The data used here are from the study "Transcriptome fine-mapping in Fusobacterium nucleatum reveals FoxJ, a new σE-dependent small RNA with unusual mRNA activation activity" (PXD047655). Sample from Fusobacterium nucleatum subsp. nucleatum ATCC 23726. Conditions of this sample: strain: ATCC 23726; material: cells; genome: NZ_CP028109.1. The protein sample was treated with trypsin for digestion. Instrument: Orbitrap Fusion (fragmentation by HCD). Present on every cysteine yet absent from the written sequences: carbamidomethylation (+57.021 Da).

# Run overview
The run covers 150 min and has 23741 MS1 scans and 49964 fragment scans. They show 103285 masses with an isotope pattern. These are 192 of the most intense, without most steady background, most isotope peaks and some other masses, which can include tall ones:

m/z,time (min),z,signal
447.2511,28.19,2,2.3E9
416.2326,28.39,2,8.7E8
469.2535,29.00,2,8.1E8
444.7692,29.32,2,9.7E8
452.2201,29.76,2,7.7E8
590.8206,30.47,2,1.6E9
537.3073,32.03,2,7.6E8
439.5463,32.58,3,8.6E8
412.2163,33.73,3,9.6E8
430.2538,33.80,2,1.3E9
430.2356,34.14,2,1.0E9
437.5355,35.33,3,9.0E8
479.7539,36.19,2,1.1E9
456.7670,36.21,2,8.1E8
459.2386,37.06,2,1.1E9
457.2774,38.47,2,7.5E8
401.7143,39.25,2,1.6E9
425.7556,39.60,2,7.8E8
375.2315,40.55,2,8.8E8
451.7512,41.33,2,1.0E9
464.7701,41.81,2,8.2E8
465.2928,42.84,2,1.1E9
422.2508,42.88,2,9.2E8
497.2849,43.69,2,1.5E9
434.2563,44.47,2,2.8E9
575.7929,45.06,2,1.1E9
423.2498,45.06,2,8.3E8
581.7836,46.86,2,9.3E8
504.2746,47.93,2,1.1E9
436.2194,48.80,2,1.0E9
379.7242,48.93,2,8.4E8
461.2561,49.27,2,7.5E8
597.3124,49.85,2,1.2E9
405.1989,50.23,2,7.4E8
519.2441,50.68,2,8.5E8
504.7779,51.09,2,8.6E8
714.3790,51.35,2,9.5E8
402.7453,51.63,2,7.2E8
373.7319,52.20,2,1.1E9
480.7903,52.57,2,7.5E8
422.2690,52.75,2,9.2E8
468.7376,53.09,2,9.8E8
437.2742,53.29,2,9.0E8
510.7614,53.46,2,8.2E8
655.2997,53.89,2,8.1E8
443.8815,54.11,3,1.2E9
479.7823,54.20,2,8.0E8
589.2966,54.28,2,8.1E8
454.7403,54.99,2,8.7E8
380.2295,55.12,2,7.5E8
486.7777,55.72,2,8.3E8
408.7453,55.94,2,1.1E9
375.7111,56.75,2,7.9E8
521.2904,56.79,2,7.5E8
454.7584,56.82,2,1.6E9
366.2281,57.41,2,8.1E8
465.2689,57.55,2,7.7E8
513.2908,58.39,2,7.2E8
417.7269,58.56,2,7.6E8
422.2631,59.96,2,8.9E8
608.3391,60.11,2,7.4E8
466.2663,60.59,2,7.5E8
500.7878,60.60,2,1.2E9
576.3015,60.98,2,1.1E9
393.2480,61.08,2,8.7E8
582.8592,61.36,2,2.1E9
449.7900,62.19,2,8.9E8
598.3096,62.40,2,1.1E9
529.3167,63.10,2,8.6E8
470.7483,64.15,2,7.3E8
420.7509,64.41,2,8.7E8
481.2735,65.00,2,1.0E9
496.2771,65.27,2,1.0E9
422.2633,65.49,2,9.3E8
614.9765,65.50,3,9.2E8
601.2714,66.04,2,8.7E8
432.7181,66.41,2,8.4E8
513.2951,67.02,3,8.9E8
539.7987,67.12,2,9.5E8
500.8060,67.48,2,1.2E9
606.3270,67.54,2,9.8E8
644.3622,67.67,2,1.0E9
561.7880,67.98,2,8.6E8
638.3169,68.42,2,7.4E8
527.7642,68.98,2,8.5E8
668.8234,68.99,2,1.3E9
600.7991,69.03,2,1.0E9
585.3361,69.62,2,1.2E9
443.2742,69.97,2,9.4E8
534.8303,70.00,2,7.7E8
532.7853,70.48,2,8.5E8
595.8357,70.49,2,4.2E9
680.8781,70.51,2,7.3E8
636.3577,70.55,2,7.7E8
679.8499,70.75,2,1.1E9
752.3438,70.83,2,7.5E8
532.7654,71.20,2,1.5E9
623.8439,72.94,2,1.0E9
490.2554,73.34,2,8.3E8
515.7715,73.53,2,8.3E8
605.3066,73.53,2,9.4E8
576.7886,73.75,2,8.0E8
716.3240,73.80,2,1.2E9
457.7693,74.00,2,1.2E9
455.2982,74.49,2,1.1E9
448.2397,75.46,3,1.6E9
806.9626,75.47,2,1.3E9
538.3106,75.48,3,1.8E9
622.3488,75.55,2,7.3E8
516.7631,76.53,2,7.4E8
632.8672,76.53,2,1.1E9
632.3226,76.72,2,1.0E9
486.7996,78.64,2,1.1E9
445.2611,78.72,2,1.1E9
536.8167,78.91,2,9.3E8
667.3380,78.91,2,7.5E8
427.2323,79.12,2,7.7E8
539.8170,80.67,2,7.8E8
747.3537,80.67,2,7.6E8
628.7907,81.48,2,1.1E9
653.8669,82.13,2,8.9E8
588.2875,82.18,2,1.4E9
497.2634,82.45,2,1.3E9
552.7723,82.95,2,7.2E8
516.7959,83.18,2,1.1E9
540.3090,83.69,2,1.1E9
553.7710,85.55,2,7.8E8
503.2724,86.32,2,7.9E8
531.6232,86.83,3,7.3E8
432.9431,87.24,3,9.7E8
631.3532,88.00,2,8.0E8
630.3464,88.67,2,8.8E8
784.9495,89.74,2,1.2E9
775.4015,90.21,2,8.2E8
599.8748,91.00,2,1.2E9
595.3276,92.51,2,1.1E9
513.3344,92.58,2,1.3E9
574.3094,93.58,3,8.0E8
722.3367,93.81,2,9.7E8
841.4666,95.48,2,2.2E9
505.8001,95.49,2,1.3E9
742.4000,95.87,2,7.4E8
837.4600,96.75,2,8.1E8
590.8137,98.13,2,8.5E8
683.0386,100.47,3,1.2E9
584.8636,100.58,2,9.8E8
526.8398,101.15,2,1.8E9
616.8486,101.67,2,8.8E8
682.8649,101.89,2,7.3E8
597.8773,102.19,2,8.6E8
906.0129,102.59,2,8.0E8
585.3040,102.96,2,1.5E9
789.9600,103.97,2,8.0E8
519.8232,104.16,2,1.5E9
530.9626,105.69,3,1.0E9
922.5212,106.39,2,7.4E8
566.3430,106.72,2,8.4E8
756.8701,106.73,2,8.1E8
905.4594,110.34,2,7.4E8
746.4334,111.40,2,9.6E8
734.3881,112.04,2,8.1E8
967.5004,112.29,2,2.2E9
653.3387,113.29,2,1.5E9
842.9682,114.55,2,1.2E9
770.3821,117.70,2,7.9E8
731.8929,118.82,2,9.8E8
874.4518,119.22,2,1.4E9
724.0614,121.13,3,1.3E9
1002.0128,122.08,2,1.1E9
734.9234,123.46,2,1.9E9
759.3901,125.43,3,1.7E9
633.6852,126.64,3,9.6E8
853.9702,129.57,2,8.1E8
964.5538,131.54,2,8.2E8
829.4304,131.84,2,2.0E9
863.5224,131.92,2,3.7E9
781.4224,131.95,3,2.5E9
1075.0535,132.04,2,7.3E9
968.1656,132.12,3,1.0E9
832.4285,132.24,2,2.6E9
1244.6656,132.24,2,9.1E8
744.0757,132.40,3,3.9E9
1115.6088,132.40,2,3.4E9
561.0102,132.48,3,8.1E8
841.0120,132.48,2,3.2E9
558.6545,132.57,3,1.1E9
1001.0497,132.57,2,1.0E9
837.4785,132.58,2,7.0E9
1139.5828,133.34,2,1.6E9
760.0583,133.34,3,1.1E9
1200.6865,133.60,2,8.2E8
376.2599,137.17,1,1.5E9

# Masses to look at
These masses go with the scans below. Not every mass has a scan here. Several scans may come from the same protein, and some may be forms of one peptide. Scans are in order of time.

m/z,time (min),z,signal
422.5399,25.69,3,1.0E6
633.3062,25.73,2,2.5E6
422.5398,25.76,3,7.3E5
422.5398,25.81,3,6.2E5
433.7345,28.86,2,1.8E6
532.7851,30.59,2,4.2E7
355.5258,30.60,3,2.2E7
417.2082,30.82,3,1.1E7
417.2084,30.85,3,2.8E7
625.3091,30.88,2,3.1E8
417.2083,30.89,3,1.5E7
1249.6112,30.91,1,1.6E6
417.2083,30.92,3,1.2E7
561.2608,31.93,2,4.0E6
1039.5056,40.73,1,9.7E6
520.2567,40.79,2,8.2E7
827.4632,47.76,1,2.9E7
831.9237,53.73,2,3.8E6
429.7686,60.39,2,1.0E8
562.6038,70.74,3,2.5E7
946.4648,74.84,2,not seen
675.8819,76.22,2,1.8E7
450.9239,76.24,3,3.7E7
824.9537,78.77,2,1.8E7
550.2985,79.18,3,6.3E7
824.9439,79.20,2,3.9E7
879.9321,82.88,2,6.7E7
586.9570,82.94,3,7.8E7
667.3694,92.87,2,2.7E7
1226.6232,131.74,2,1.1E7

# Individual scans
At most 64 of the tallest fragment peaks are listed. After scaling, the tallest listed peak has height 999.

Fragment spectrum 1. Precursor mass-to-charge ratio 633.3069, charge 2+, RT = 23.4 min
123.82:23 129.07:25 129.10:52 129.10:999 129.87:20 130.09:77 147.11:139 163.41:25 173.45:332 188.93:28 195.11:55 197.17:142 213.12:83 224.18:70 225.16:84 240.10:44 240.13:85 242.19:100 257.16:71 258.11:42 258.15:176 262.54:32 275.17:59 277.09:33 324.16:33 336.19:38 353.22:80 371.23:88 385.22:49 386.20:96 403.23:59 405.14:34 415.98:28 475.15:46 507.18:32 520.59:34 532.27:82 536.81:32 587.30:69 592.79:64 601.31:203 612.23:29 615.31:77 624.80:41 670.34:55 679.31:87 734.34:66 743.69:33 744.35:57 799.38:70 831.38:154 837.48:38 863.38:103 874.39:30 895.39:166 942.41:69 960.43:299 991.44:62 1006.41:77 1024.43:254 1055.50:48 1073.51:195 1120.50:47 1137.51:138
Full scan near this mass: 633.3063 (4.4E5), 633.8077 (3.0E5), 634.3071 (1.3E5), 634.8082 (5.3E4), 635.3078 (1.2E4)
Candidate: KLESEM(+15.99)EQQK (confidence 99%)
Peak annotations: y1 (147.11), y2 (275.17), y3 (403.23), y4 (532.27), y5 (679.31), y7 (895.39), y8 (1024.43), y9 (1137.51), b2 (242.19), b3 (371.23), b5 (587.30), b6 (734.34), b7 (863.38), b8 (991.44), y1-H2O (129.10), y1-NH3 (130.09), y2-H2O (257.16), y2-NH3 (258.15), y3-H2O (385.22), y3-NH3 (386.20), y5-CH4SO (615.31), y6-CH4SO (744.35), y7-CH4SO (831.38), y8-CH4SO (960.43), y8-H2O (1006.41), y9-CH4SO (1073.51), b2-H2O (224.18), b2-NH3 (225.16), b3-H2O (353.22), b6-CH4SO (670.34), b7-CH4SO (799.38), b9-CH4SO (1055.50), p-CH4SO++ (601.31), p-NH3++ (624.80), M(+15.99)EQ internal (405.14)

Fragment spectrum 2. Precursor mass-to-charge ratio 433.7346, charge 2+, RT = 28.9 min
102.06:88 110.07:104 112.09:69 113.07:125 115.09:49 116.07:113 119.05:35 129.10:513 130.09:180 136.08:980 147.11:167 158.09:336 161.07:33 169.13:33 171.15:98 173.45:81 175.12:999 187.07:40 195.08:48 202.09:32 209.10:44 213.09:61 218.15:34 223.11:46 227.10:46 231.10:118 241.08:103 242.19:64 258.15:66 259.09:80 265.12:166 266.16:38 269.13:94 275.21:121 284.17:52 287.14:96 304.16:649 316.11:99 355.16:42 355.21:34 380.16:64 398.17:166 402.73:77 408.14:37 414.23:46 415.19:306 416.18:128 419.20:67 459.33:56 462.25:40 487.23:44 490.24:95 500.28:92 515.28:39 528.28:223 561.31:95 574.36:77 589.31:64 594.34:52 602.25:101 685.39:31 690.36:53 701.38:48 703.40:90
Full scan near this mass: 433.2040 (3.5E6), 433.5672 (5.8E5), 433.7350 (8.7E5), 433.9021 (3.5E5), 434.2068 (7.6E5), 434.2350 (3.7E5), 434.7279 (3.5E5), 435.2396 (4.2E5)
Candidate: YEDALKK (confidence 99%)
Peak annotations: y1 (147.11), y2 (275.21), y4 (459.33), y5 (574.36), y6 (703.40), b3 (408.14), y1-H2O (129.10), y1-NH3 (130.09), y6-H2O (685.39), a2 (265.12), EDA internal (316.11), imm E (102.06), imm Y (136.08)

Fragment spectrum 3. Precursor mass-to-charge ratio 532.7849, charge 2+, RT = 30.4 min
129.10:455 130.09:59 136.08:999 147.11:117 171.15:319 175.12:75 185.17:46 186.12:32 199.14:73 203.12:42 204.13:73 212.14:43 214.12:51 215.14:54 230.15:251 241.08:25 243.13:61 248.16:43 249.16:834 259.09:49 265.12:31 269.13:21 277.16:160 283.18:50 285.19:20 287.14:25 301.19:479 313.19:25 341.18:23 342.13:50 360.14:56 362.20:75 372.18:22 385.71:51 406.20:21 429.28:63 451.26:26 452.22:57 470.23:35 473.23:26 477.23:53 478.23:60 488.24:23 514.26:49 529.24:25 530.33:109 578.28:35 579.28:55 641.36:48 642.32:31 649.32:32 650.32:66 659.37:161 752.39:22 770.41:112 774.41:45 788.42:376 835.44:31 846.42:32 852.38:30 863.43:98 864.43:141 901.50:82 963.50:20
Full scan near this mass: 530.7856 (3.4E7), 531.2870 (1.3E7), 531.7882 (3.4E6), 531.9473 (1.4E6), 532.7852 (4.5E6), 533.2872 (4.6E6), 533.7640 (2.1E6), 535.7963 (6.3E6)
Candidate: YLEETKPGK (confidence 99%)
Peak annotations: y1 (147.11), y2 (204.13), y3 (301.19), y4 (429.28), y5 (530.33), y6 (659.37), y7 (788.42), y8 (901.50), y8++ (451.26), b2 (277.16), b3 (406.20), y1-H2O (129.10), y1-NH3 (130.09), y2-H2O (186.12), y3-H2O (283.18), y6-H2O (641.36), y7-H2O (770.41), y7-H2O++ (385.71), a2 (249.16), TK-H2O internal (212.14), LE-CO internal (215.14), TK internal (230.15), EE-H2O internal (241.08), LE internal (243.13), EE internal (259.09), EET-H2O internal (342.13), EET internal (360.14), LEE internal (372.18), LEET internal (473.23), EETK internal (488.24), imm Y (136.08)

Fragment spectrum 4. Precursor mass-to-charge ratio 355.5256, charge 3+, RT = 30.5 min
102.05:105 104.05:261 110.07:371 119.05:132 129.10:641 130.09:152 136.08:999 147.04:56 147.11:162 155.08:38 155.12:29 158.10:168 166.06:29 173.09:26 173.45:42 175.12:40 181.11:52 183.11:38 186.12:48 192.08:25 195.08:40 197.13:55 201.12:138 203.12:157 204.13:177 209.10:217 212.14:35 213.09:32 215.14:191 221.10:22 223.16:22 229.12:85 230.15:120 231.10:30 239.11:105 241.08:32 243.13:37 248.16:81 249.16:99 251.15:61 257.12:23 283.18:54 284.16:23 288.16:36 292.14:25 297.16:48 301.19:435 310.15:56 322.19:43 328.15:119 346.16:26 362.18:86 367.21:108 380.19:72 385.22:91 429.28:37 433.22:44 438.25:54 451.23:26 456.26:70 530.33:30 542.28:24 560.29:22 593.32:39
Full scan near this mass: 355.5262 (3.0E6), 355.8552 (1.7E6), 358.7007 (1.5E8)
The same neutral mass as scan 3, at another charge and at about the same time. The peaks in common include that scan's y1, y2, y3, y4 and y5.
Candidate: YLEETKPGK (confidence 99%)
Peak annotations: y1 (147.11), y2 (204.13), y3 (301.19), y4 (429.28), y5 (530.33), y1-H2O (129.10), y1-NH3 (130.09), y2-H2O (186.12), y3-H2O (283.18), y3-NH3 (284.16), a2 (249.16), imm E (102.05), imm Y (136.08)

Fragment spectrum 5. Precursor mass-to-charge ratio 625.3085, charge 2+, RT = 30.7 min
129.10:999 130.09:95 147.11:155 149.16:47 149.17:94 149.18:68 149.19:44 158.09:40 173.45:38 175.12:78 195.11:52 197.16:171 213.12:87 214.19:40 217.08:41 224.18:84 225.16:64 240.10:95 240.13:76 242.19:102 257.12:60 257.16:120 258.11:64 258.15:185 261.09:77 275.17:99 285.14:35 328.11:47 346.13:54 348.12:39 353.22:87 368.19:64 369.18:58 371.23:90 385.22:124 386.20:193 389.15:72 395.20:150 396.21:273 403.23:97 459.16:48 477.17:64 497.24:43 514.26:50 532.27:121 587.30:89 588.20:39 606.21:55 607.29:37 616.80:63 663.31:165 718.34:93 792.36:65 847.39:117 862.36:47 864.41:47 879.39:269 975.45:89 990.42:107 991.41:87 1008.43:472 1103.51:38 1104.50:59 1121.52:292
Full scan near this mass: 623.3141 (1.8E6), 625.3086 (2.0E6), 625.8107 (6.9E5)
Against scan 1, this peptide measures about 16.00 Da lighter. The peaks in common include scan 1's b2, b3, b5, y1, y2, y3 and y4. Shifted by that mass: scan 1's b6 to 718.34, b7 to 847.39, b8 to 975.45, y5 to 663.31, y7 to 879.39.
Candidate: KLESEMEQQK (confidence 99%)
Peak annotations: y1 (147.11), y2 (275.17), y3 (403.23), y4 (532.27), y5 (663.31), y6 (792.36), y7 (879.39), y8 (1008.43), y9 (1121.52), b2 (242.19), b3 (371.23), b5 (587.30), b6 (718.34), b7 (847.39), b8 (975.45), b9 (1103.51), y1-H2O (129.10), y1-NH3 (130.09), y2-H2O (257.16), y2-NH3 (258.15), y3-H2O (385.22), y3-NH3 (386.20), y4-H2O (514.26), y7-NH3 (862.36), y8-H2O (990.42), y8-NH3 (991.41), y9-NH3 (1104.50), b2-H2O (224.18), b2-NH3 (225.16), b3-H2O (353.22), a2 (214.19), p-NH3++ (616.80), ES internal (217.08), EQ-H2O internal (240.10), QQ internal (257.12), EQ internal (258.11), EM internal (261.09), ESE-H2O internal (328.11), ESE internal (346.13), SEM internal (348.12), MEQ internal (389.15), ESEM internal (477.17)

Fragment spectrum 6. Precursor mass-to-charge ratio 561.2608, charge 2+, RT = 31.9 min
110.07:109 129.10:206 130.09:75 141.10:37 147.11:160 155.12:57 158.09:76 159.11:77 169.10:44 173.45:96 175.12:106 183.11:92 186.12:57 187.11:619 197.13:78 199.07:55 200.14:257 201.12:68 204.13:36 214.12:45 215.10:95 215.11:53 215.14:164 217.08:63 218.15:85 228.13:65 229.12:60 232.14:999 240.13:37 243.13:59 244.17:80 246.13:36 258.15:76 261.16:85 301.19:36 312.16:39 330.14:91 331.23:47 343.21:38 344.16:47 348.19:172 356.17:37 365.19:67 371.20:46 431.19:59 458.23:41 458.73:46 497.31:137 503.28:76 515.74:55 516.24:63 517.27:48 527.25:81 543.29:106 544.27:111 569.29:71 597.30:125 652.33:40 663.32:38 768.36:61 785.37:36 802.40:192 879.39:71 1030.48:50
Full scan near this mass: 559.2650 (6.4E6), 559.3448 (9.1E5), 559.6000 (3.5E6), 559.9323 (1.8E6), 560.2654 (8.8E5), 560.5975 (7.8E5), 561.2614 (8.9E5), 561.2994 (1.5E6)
Against scan 5, this peptide measures about 128.10 Da lighter. Recurring here: that scan's y1, y5 and y7. Shifted by that mass: scan 5's b3 to 243.13 (b2 here).
Candidate: LESEMEQQK (confidence 90%)
Peak annotations: y1 (147.11), y5 (663.32), y7 (879.39), b2 (243.13), y1-H2O (129.10), y1-NH3 (130.09), y2-NH3 (258.15), y7-H2O++ (431.19), b3-H2O (312.16), a2 (215.14)

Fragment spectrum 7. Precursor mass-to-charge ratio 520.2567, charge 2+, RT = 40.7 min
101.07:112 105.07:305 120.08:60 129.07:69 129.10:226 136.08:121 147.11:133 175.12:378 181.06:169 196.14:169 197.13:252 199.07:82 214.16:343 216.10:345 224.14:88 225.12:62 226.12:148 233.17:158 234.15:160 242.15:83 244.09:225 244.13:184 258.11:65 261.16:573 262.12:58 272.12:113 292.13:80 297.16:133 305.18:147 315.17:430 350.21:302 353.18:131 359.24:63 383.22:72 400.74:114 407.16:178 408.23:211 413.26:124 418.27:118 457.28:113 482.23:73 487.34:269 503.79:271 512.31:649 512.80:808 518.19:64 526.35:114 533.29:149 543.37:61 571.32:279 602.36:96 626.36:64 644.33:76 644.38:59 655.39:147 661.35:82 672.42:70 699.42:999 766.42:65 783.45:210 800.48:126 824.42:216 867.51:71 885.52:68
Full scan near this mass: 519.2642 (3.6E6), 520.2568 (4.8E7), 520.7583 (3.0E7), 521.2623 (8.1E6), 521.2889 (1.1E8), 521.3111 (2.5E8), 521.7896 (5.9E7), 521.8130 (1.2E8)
Candidate: SQYQDLASK (confidence 90%)
Peak annotations: y1 (147.11), y2 (234.15), y3 (305.18), y4 (418.27), y5 (533.29), y6 (661.35), y7 (824.42), b2 (216.10), y1-H2O (129.10), y6-NH3 (644.33), b2-NH3 (199.07), imm Q (101.07), imm Y (136.08)

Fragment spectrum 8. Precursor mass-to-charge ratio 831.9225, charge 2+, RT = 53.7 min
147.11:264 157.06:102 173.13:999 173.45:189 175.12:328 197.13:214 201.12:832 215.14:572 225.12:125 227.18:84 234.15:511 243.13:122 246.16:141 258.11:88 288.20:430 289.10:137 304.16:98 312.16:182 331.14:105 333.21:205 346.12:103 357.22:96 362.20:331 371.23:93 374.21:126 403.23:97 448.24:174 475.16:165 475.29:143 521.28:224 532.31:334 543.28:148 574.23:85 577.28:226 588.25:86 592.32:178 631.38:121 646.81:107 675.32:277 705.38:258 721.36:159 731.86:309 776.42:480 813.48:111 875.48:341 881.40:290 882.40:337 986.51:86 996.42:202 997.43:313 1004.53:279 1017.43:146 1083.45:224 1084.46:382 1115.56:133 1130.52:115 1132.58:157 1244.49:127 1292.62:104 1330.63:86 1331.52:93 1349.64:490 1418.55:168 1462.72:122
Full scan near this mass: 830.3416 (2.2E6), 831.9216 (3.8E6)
Candidate: SIIGCQEVAKEDVSK (confidence 99%)
Peak annotations: y1 (147.11), y2 (234.15), y3 (333.21), y4 (448.24), y5 (577.28), y6 (705.38), y7 (776.42), y8 (875.48), y9 (1004.53), y10 (1132.58), y11 (1292.62), y11++ (646.81), y12 (1349.64), y12++ (675.32), y13 (1462.72), y13++ (731.86), b2 (201.12), b4 (371.23), b12 (1330.63), y9-H2O (986.51), y10-NH3 (1115.56), a2 (173.13), II internal (227.18), QE internal (258.11), CQ internal (289.10), IGC internal (331.14), GCQ internal (346.12), GCQE internal (475.16)

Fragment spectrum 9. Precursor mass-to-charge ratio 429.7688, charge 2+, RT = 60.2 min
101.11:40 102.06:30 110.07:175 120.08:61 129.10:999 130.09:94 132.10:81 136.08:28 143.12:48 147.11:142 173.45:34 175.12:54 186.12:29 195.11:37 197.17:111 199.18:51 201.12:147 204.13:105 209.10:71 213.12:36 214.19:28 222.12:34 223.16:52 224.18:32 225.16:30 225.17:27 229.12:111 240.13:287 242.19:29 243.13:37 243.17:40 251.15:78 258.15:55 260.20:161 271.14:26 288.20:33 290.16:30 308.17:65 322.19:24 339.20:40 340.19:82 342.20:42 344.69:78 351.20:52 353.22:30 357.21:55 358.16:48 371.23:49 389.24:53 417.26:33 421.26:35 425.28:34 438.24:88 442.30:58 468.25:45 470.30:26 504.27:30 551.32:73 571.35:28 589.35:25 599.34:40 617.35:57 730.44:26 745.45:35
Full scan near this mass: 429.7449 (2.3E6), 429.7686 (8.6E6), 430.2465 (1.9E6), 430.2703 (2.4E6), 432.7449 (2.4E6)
Candidate: KLDIEKI (confidence 85%); or KLLDEIK (confidence 10%)
The fragments do not clearly separate these candidates.
Peak annotations under the best match: y1 (132.10), y2 (260.20), y3 (389.24), y5 (617.35), y6 (730.44), b2 (242.19), b3 (357.21), b4 (470.30), b5 (599.34), y2-NH3 (243.17), y3-H2O (371.23), b2-H2O (224.18), b2-NH3 (225.16), b3-H2O (339.20), b3-NH3 (340.19), a1 (101.11), a2 (214.19), a4 (442.30), a5 (571.35), p-NH3++ (421.26), imm E (102.06)

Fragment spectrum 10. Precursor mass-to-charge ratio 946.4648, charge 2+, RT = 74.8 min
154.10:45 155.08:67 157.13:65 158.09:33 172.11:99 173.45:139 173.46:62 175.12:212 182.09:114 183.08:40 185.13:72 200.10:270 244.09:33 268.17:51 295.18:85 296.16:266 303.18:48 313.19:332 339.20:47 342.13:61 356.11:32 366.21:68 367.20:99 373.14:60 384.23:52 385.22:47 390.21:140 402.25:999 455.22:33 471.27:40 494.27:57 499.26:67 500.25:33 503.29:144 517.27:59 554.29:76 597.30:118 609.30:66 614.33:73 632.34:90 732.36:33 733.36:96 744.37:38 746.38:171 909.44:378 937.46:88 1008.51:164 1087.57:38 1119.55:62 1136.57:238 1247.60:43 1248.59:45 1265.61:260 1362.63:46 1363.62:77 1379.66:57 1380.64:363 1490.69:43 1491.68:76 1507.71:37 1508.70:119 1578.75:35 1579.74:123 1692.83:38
Candidate: QALAQN(+0.98)EQVYNELSQR (confidence 99%)
Peak annotations: y1 (175.12), y2 (303.18), y3 (390.21), y4 (503.29), y5 (632.34), y6 (746.38), y7 (909.44), y8 (1008.51), y9 (1136.57), y10 (1265.61), y11 (1380.64), y12 (1508.70), y13 (1579.74), y14 (1692.83), b2 (200.10), b3 (313.19), b4 (384.23), y1-NH3 (158.09), y5-H2O (614.33), y9-NH3 (1119.55), y10-H2O (1247.60), y10-NH3 (1248.59), y11-H2O (1362.63), y11-NH3 (1363.62), y12-H2O (1490.69), y12-NH3 (1491.68), b2-H2O (182.09), b2-NH3 (183.08), b3-H2O (295.18), b3-NH3 (296.16), b4-H2O (366.21), b4-NH3 (367.20), b5-H2O (494.27), b6-H2O (609.30), a2 (172.11), p-H2O++ (937.46), AL-CO internal (157.13), AL internal (185.13), QN(+0.98) internal (244.09), QN(+0.98)E internal (373.14)

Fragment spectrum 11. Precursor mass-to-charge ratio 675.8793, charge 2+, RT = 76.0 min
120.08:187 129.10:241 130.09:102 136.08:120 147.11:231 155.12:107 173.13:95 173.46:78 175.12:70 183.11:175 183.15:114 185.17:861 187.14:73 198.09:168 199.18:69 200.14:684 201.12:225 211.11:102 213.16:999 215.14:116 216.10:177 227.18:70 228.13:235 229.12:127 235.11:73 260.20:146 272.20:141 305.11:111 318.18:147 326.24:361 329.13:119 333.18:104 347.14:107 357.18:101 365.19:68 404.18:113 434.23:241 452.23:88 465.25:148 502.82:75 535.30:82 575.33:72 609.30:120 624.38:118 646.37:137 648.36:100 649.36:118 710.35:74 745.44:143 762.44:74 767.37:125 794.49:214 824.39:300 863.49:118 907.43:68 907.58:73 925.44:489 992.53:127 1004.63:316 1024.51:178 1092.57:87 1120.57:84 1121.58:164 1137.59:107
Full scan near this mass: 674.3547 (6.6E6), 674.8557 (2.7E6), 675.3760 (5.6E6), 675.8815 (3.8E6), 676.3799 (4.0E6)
Candidate: QSMPLGLGHAVLK (confidence 95%)
Peak annotations: y1 (147.11), y2 (260.20), y6 (624.38), y8 (794.49), y9 (907.58), y10 (1004.63), y10++ (502.82), b2 (216.10), b3 (347.14), y1-H2O (129.10), y1-NH3 (130.09), b2-H2O (198.09), b3-H2O (329.13), b7-NH3 (710.35), b8-NH3 (767.37), b9-H2O++ (452.23)
Another precursor seems to contribute: VILVTGGTGSFGNK (2+, m/z 675.38): b2 (213.16), y3 (318.18), b3 (326.24), y4 (465.25), y6 (609.30), y9 (824.39), y10 (925.44), y11 (1024.51), y12 (1137.59)

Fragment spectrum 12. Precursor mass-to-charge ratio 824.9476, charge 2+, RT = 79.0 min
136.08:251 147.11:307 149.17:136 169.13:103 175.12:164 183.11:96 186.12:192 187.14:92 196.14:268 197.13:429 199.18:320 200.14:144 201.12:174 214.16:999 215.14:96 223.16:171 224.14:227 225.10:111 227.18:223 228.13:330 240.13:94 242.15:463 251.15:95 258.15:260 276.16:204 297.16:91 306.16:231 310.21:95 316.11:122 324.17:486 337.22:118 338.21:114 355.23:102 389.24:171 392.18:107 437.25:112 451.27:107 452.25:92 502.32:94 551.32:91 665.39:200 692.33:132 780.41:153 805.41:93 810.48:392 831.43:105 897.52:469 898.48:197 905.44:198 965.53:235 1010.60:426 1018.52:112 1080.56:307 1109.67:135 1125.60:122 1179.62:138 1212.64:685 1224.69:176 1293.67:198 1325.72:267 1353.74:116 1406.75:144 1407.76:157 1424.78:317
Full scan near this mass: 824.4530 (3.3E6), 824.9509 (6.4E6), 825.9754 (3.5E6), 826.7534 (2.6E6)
Candidate: VSHISNIANIYYVR (confidence 90%)
Peak annotations: y1 (175.12), y7 (898.48), y9 (1125.60), y11 (1325.72), b3 (324.17), b4 (437.25), b11 (1212.64), b3-H2O (306.16), imm Y (136.08)
Another precursor seems to contribute: QIINVDGKDYLLEK (2+, m/z 824.45): y1 (147.11), b2 (242.15), y2 (276.16), b3 (355.23), y3 (389.24), y4 (502.32), y5 (665.39), y6 (780.41), y8 (965.53), y9 (1080.56), y10 (1179.62), y11 (1293.67), y12 (1406.75)

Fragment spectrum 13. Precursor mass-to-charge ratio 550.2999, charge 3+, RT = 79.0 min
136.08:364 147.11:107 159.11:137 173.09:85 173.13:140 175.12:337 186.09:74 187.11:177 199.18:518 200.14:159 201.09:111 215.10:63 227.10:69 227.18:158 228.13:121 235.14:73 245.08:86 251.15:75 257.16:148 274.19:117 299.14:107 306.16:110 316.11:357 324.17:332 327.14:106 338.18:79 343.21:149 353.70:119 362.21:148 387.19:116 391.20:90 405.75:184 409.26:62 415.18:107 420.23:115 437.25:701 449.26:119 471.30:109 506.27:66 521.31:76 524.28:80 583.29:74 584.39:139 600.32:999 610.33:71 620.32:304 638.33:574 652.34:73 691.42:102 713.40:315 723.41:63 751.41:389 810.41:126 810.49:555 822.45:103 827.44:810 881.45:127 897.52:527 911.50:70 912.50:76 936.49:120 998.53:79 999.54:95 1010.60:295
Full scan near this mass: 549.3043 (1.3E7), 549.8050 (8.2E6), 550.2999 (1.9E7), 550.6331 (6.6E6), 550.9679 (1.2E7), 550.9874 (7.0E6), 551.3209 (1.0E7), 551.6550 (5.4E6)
Same neutral mass as scan 12, at another charge and at about the same time. The peaks in common include scan 12's b3, b4 and y1.
Candidate: VSHISNIANIYYVR (confidence 99%)
Peak annotations: y1 (175.12), y2 (274.19), y4 (600.32), y5 (713.40), y6 (827.44), b2 (187.11), b3 (324.17), b4 (437.25), b5 (524.28), b6 (638.33), b7 (751.41), b8 (822.45), b9 (936.49), y2-NH3 (257.16), y3-NH3 (420.23), y4-NH3 (583.29), y6-NH3 (810.41), y7-NH3 (881.45), b3-H2O (306.16), b5-H2O (506.27), b6-H2O (620.32), a2 (159.11), a4 (409.26), a6 (610.33), AN internal (186.09), NI-CO internal (200.14), NI internal (228.13), HI internal (251.15), YY-CO internal (299.14), YY internal (327.14), SHI internal (338.18), NIY internal (391.20), imm Y (136.08)
Another precursor seems to contribute: IIAEDVLSPEIKPAR (3+, m/z 550.99): b2 (227.18), y3 (343.21), y4 (471.30), y5 (584.39), y7 (810.49), y8 (897.52), y9 (1010.60)

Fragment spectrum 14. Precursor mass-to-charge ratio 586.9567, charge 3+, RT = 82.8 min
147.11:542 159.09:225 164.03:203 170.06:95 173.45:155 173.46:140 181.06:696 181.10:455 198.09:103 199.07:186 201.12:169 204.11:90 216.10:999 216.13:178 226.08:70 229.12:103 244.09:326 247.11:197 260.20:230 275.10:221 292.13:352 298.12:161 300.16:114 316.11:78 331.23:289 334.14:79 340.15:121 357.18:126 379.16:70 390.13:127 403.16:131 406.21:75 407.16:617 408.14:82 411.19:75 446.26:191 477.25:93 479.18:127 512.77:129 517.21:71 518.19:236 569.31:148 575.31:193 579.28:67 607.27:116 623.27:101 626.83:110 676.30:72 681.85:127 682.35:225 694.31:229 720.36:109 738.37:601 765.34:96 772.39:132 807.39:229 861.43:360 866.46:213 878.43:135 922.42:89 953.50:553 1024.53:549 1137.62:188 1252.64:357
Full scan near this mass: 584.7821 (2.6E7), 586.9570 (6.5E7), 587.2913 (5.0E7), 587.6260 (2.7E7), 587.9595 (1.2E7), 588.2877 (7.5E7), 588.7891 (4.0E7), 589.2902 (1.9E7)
Relative to scan 7, this peptide measures about 719.35 Da heavier. The peaks in common include that scan's b2 and y1. Moved by the same mass: scan 7's y2 to 953.50 (y8 here), y3 to 1024.53 (y9 here), y4 to 1137.62 (y10 here), y5 to 1252.64 (y11 here).
Candidate: SQYQDLASKYEDALK (confidence 99%)
Peak annotations: y1 (147.11), y2 (260.20), y3 (331.23), y4 (446.26), y5 (575.31), y6 (738.37), y7 (866.46), y8 (953.50), y8++ (477.25), y9 (1024.53), y9++ (512.77), y10 (1137.62), y10++ (569.31), y11 (1252.64), y11++ (626.83), y13++ (772.39), b2 (216.10), b3 (379.16), y6-H2O (720.36), y12-H2O++ (681.85), y12-NH3++ (682.35), b2-H2O (198.09), b2-NH3 (199.07), DL-CO internal (201.12), SK internal (216.13), DL internal (229.12), QD internal (244.09), QY internal (292.13), DLA internal (300.16), EDA internal (316.11), QDL internal (357.18), YED-H2O internal (390.13), YQD internal (407.16), YED internal (408.14), YEDA internal (479.18)

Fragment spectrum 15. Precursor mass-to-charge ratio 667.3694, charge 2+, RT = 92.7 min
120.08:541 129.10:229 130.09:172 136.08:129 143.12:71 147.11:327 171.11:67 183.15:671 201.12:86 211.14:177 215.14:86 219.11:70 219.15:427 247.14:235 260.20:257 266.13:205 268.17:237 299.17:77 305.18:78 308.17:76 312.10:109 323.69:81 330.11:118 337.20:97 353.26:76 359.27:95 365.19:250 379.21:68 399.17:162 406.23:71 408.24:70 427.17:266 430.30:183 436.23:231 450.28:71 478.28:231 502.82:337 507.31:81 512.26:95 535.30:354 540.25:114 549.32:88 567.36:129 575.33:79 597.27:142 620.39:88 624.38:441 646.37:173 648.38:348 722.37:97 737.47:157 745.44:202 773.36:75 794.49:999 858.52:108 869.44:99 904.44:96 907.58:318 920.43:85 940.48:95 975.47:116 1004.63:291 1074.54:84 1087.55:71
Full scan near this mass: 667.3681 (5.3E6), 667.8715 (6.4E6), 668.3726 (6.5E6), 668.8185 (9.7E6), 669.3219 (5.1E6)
Relative to scan 11, this peptide measures about 17.02 Da lighter. Shared peaks include that scan's y1, y2, y6, y8, y9, y10 and y10++. Moved by the same mass: that scan's b3 to 330.11.
Candidate: (-17.03)-QSMPLGLGHAVLK (confidence 99%)
Peak annotations: y1 (147.11), y2 (260.20), y3 (359.27), y4 (430.30), y5 (567.36), y6 (624.38), y7 (737.47), y8 (794.49), y9 (907.58), y10 (1004.63), y10++ (502.82), b3 (330.11), b4 (427.17), b5 (540.25), b6 (597.27), b9 (904.44), b10 (975.47), b11 (1074.54), y1-H2O (129.10), y1-NH3 (130.09), b3-H2O (312.10), a4 (399.17), a5 (512.26), LG-CO internal (143.12), LG internal (171.11), PL-CO internal (183.15), PL internal (211.14), GHA internal (266.13), PLG internal (268.17), LGH internal (308.17), GLGH internal (365.19), LGHA internal (379.21), PLGLGH internal (575.33)
Another precursor seems to contribute: VFFAFTNTTTGK (2+, m/z 667.34): b2 (247.14), y3 (305.18), y4 (406.23), y7 (722.37), y8 (869.44), y9 (940.48), y10 (1087.55)

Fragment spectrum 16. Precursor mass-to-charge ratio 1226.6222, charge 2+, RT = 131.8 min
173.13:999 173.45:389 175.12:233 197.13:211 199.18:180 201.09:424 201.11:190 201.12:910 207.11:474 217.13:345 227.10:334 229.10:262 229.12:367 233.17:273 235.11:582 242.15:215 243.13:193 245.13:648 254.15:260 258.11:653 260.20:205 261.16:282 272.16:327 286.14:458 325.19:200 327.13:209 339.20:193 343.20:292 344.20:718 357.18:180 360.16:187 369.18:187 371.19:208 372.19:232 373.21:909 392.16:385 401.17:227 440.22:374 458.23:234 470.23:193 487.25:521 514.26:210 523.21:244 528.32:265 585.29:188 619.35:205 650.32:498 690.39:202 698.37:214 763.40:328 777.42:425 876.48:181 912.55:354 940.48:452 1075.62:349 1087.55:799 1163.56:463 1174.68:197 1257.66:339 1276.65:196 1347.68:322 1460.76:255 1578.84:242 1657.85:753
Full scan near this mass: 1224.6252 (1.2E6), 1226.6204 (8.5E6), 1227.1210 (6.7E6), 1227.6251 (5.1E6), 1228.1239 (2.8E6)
Candidate: SFIGDEPFVIALGDDIIYNPEK (confidence 90%)
Peak annotations: y3 (373.21), y4 (487.25), y5 (650.32), y6 (763.40), y7 (876.48), y10 (1163.56), y11 (1276.65), y12 (1347.68), y13 (1460.76), b2 (235.11), y4-NH3 (470.23), b10-H2O (1087.55), a2 (207.11), ALG internal (242.15), IGD internal (286.14), PFV internal (344.20), ALGD internal (357.18), LGDD internal (401.17), PFVIA internal (528.32)

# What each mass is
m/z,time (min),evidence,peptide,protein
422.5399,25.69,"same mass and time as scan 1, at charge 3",KLESEM(+15.99)EQQK,fadA2
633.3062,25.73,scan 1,KLESEM(+15.99)EQQK,fadA2
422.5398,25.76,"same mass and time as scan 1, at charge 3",KLESEM(+15.99)EQQK,fadA2
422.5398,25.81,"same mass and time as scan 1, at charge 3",KLESEM(+15.99)EQQK,fadA2
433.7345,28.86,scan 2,YEDALKK,fadA2
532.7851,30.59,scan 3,YLEETKPGK,galU
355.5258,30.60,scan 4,YLEETKPGK,galU
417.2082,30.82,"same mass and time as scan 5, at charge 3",KLESEMEQQK,fadA2
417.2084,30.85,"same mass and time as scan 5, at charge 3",KLESEMEQQK,fadA2
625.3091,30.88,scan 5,KLESEMEQQK,fadA2
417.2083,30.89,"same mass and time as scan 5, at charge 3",KLESEMEQQK,fadA2
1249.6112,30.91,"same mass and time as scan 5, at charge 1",KLESEMEQQK,fadA2
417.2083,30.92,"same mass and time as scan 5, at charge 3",KLESEMEQQK,fadA2
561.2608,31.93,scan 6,LESEMEQQK,fadA2
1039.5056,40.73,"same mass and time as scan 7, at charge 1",SQYQDLASK,fadA2
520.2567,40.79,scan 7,SQYQDLASK,fadA2
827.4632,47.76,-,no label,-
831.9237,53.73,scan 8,SIIGCQEVAKEDVSK,galU
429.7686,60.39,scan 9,KLDIEKI,galU
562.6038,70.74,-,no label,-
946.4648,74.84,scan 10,QALAQN(+0.98)EQVYNELSQR,fadA2
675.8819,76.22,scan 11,QSMPLGLGHAVLK,galU
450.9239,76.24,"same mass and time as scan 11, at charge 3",QSMPLGLGHAVLK,galU
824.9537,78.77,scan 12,VSHISNIANIYYVR,galU
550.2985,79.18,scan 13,VSHISNIANIYYVR,galU
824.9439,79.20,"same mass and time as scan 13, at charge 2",VSHISNIANIYYVR,galU
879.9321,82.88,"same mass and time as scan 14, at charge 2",SQYQDLASKYEDALK,fadA2
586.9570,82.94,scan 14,SQYQDLASKYEDALK,fadA2
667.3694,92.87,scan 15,(-17.03)-QSMPLGLGHAVLK,galU
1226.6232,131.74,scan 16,SFIGDEPFVIALGDDIIYNPEK,galU

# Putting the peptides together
- Scans 1, 2, 5, 6, 7, 10 and 14: 6 peptides of Adhesion protein FadA (fadA2, D5RDZ5). These scans cover residues 59-74 and 89-113 of its 129 residues.
- Scans 3, 4, 8, 9, 11, 12, 13, 15 and 16: 6 peptides of UTP--glucose-1-phosphate uridylyltransferase (galU, D5REW6). These scans cover residues 97-123, 126-147, 163-177, 225-233 and 295-301 of its 301 residues.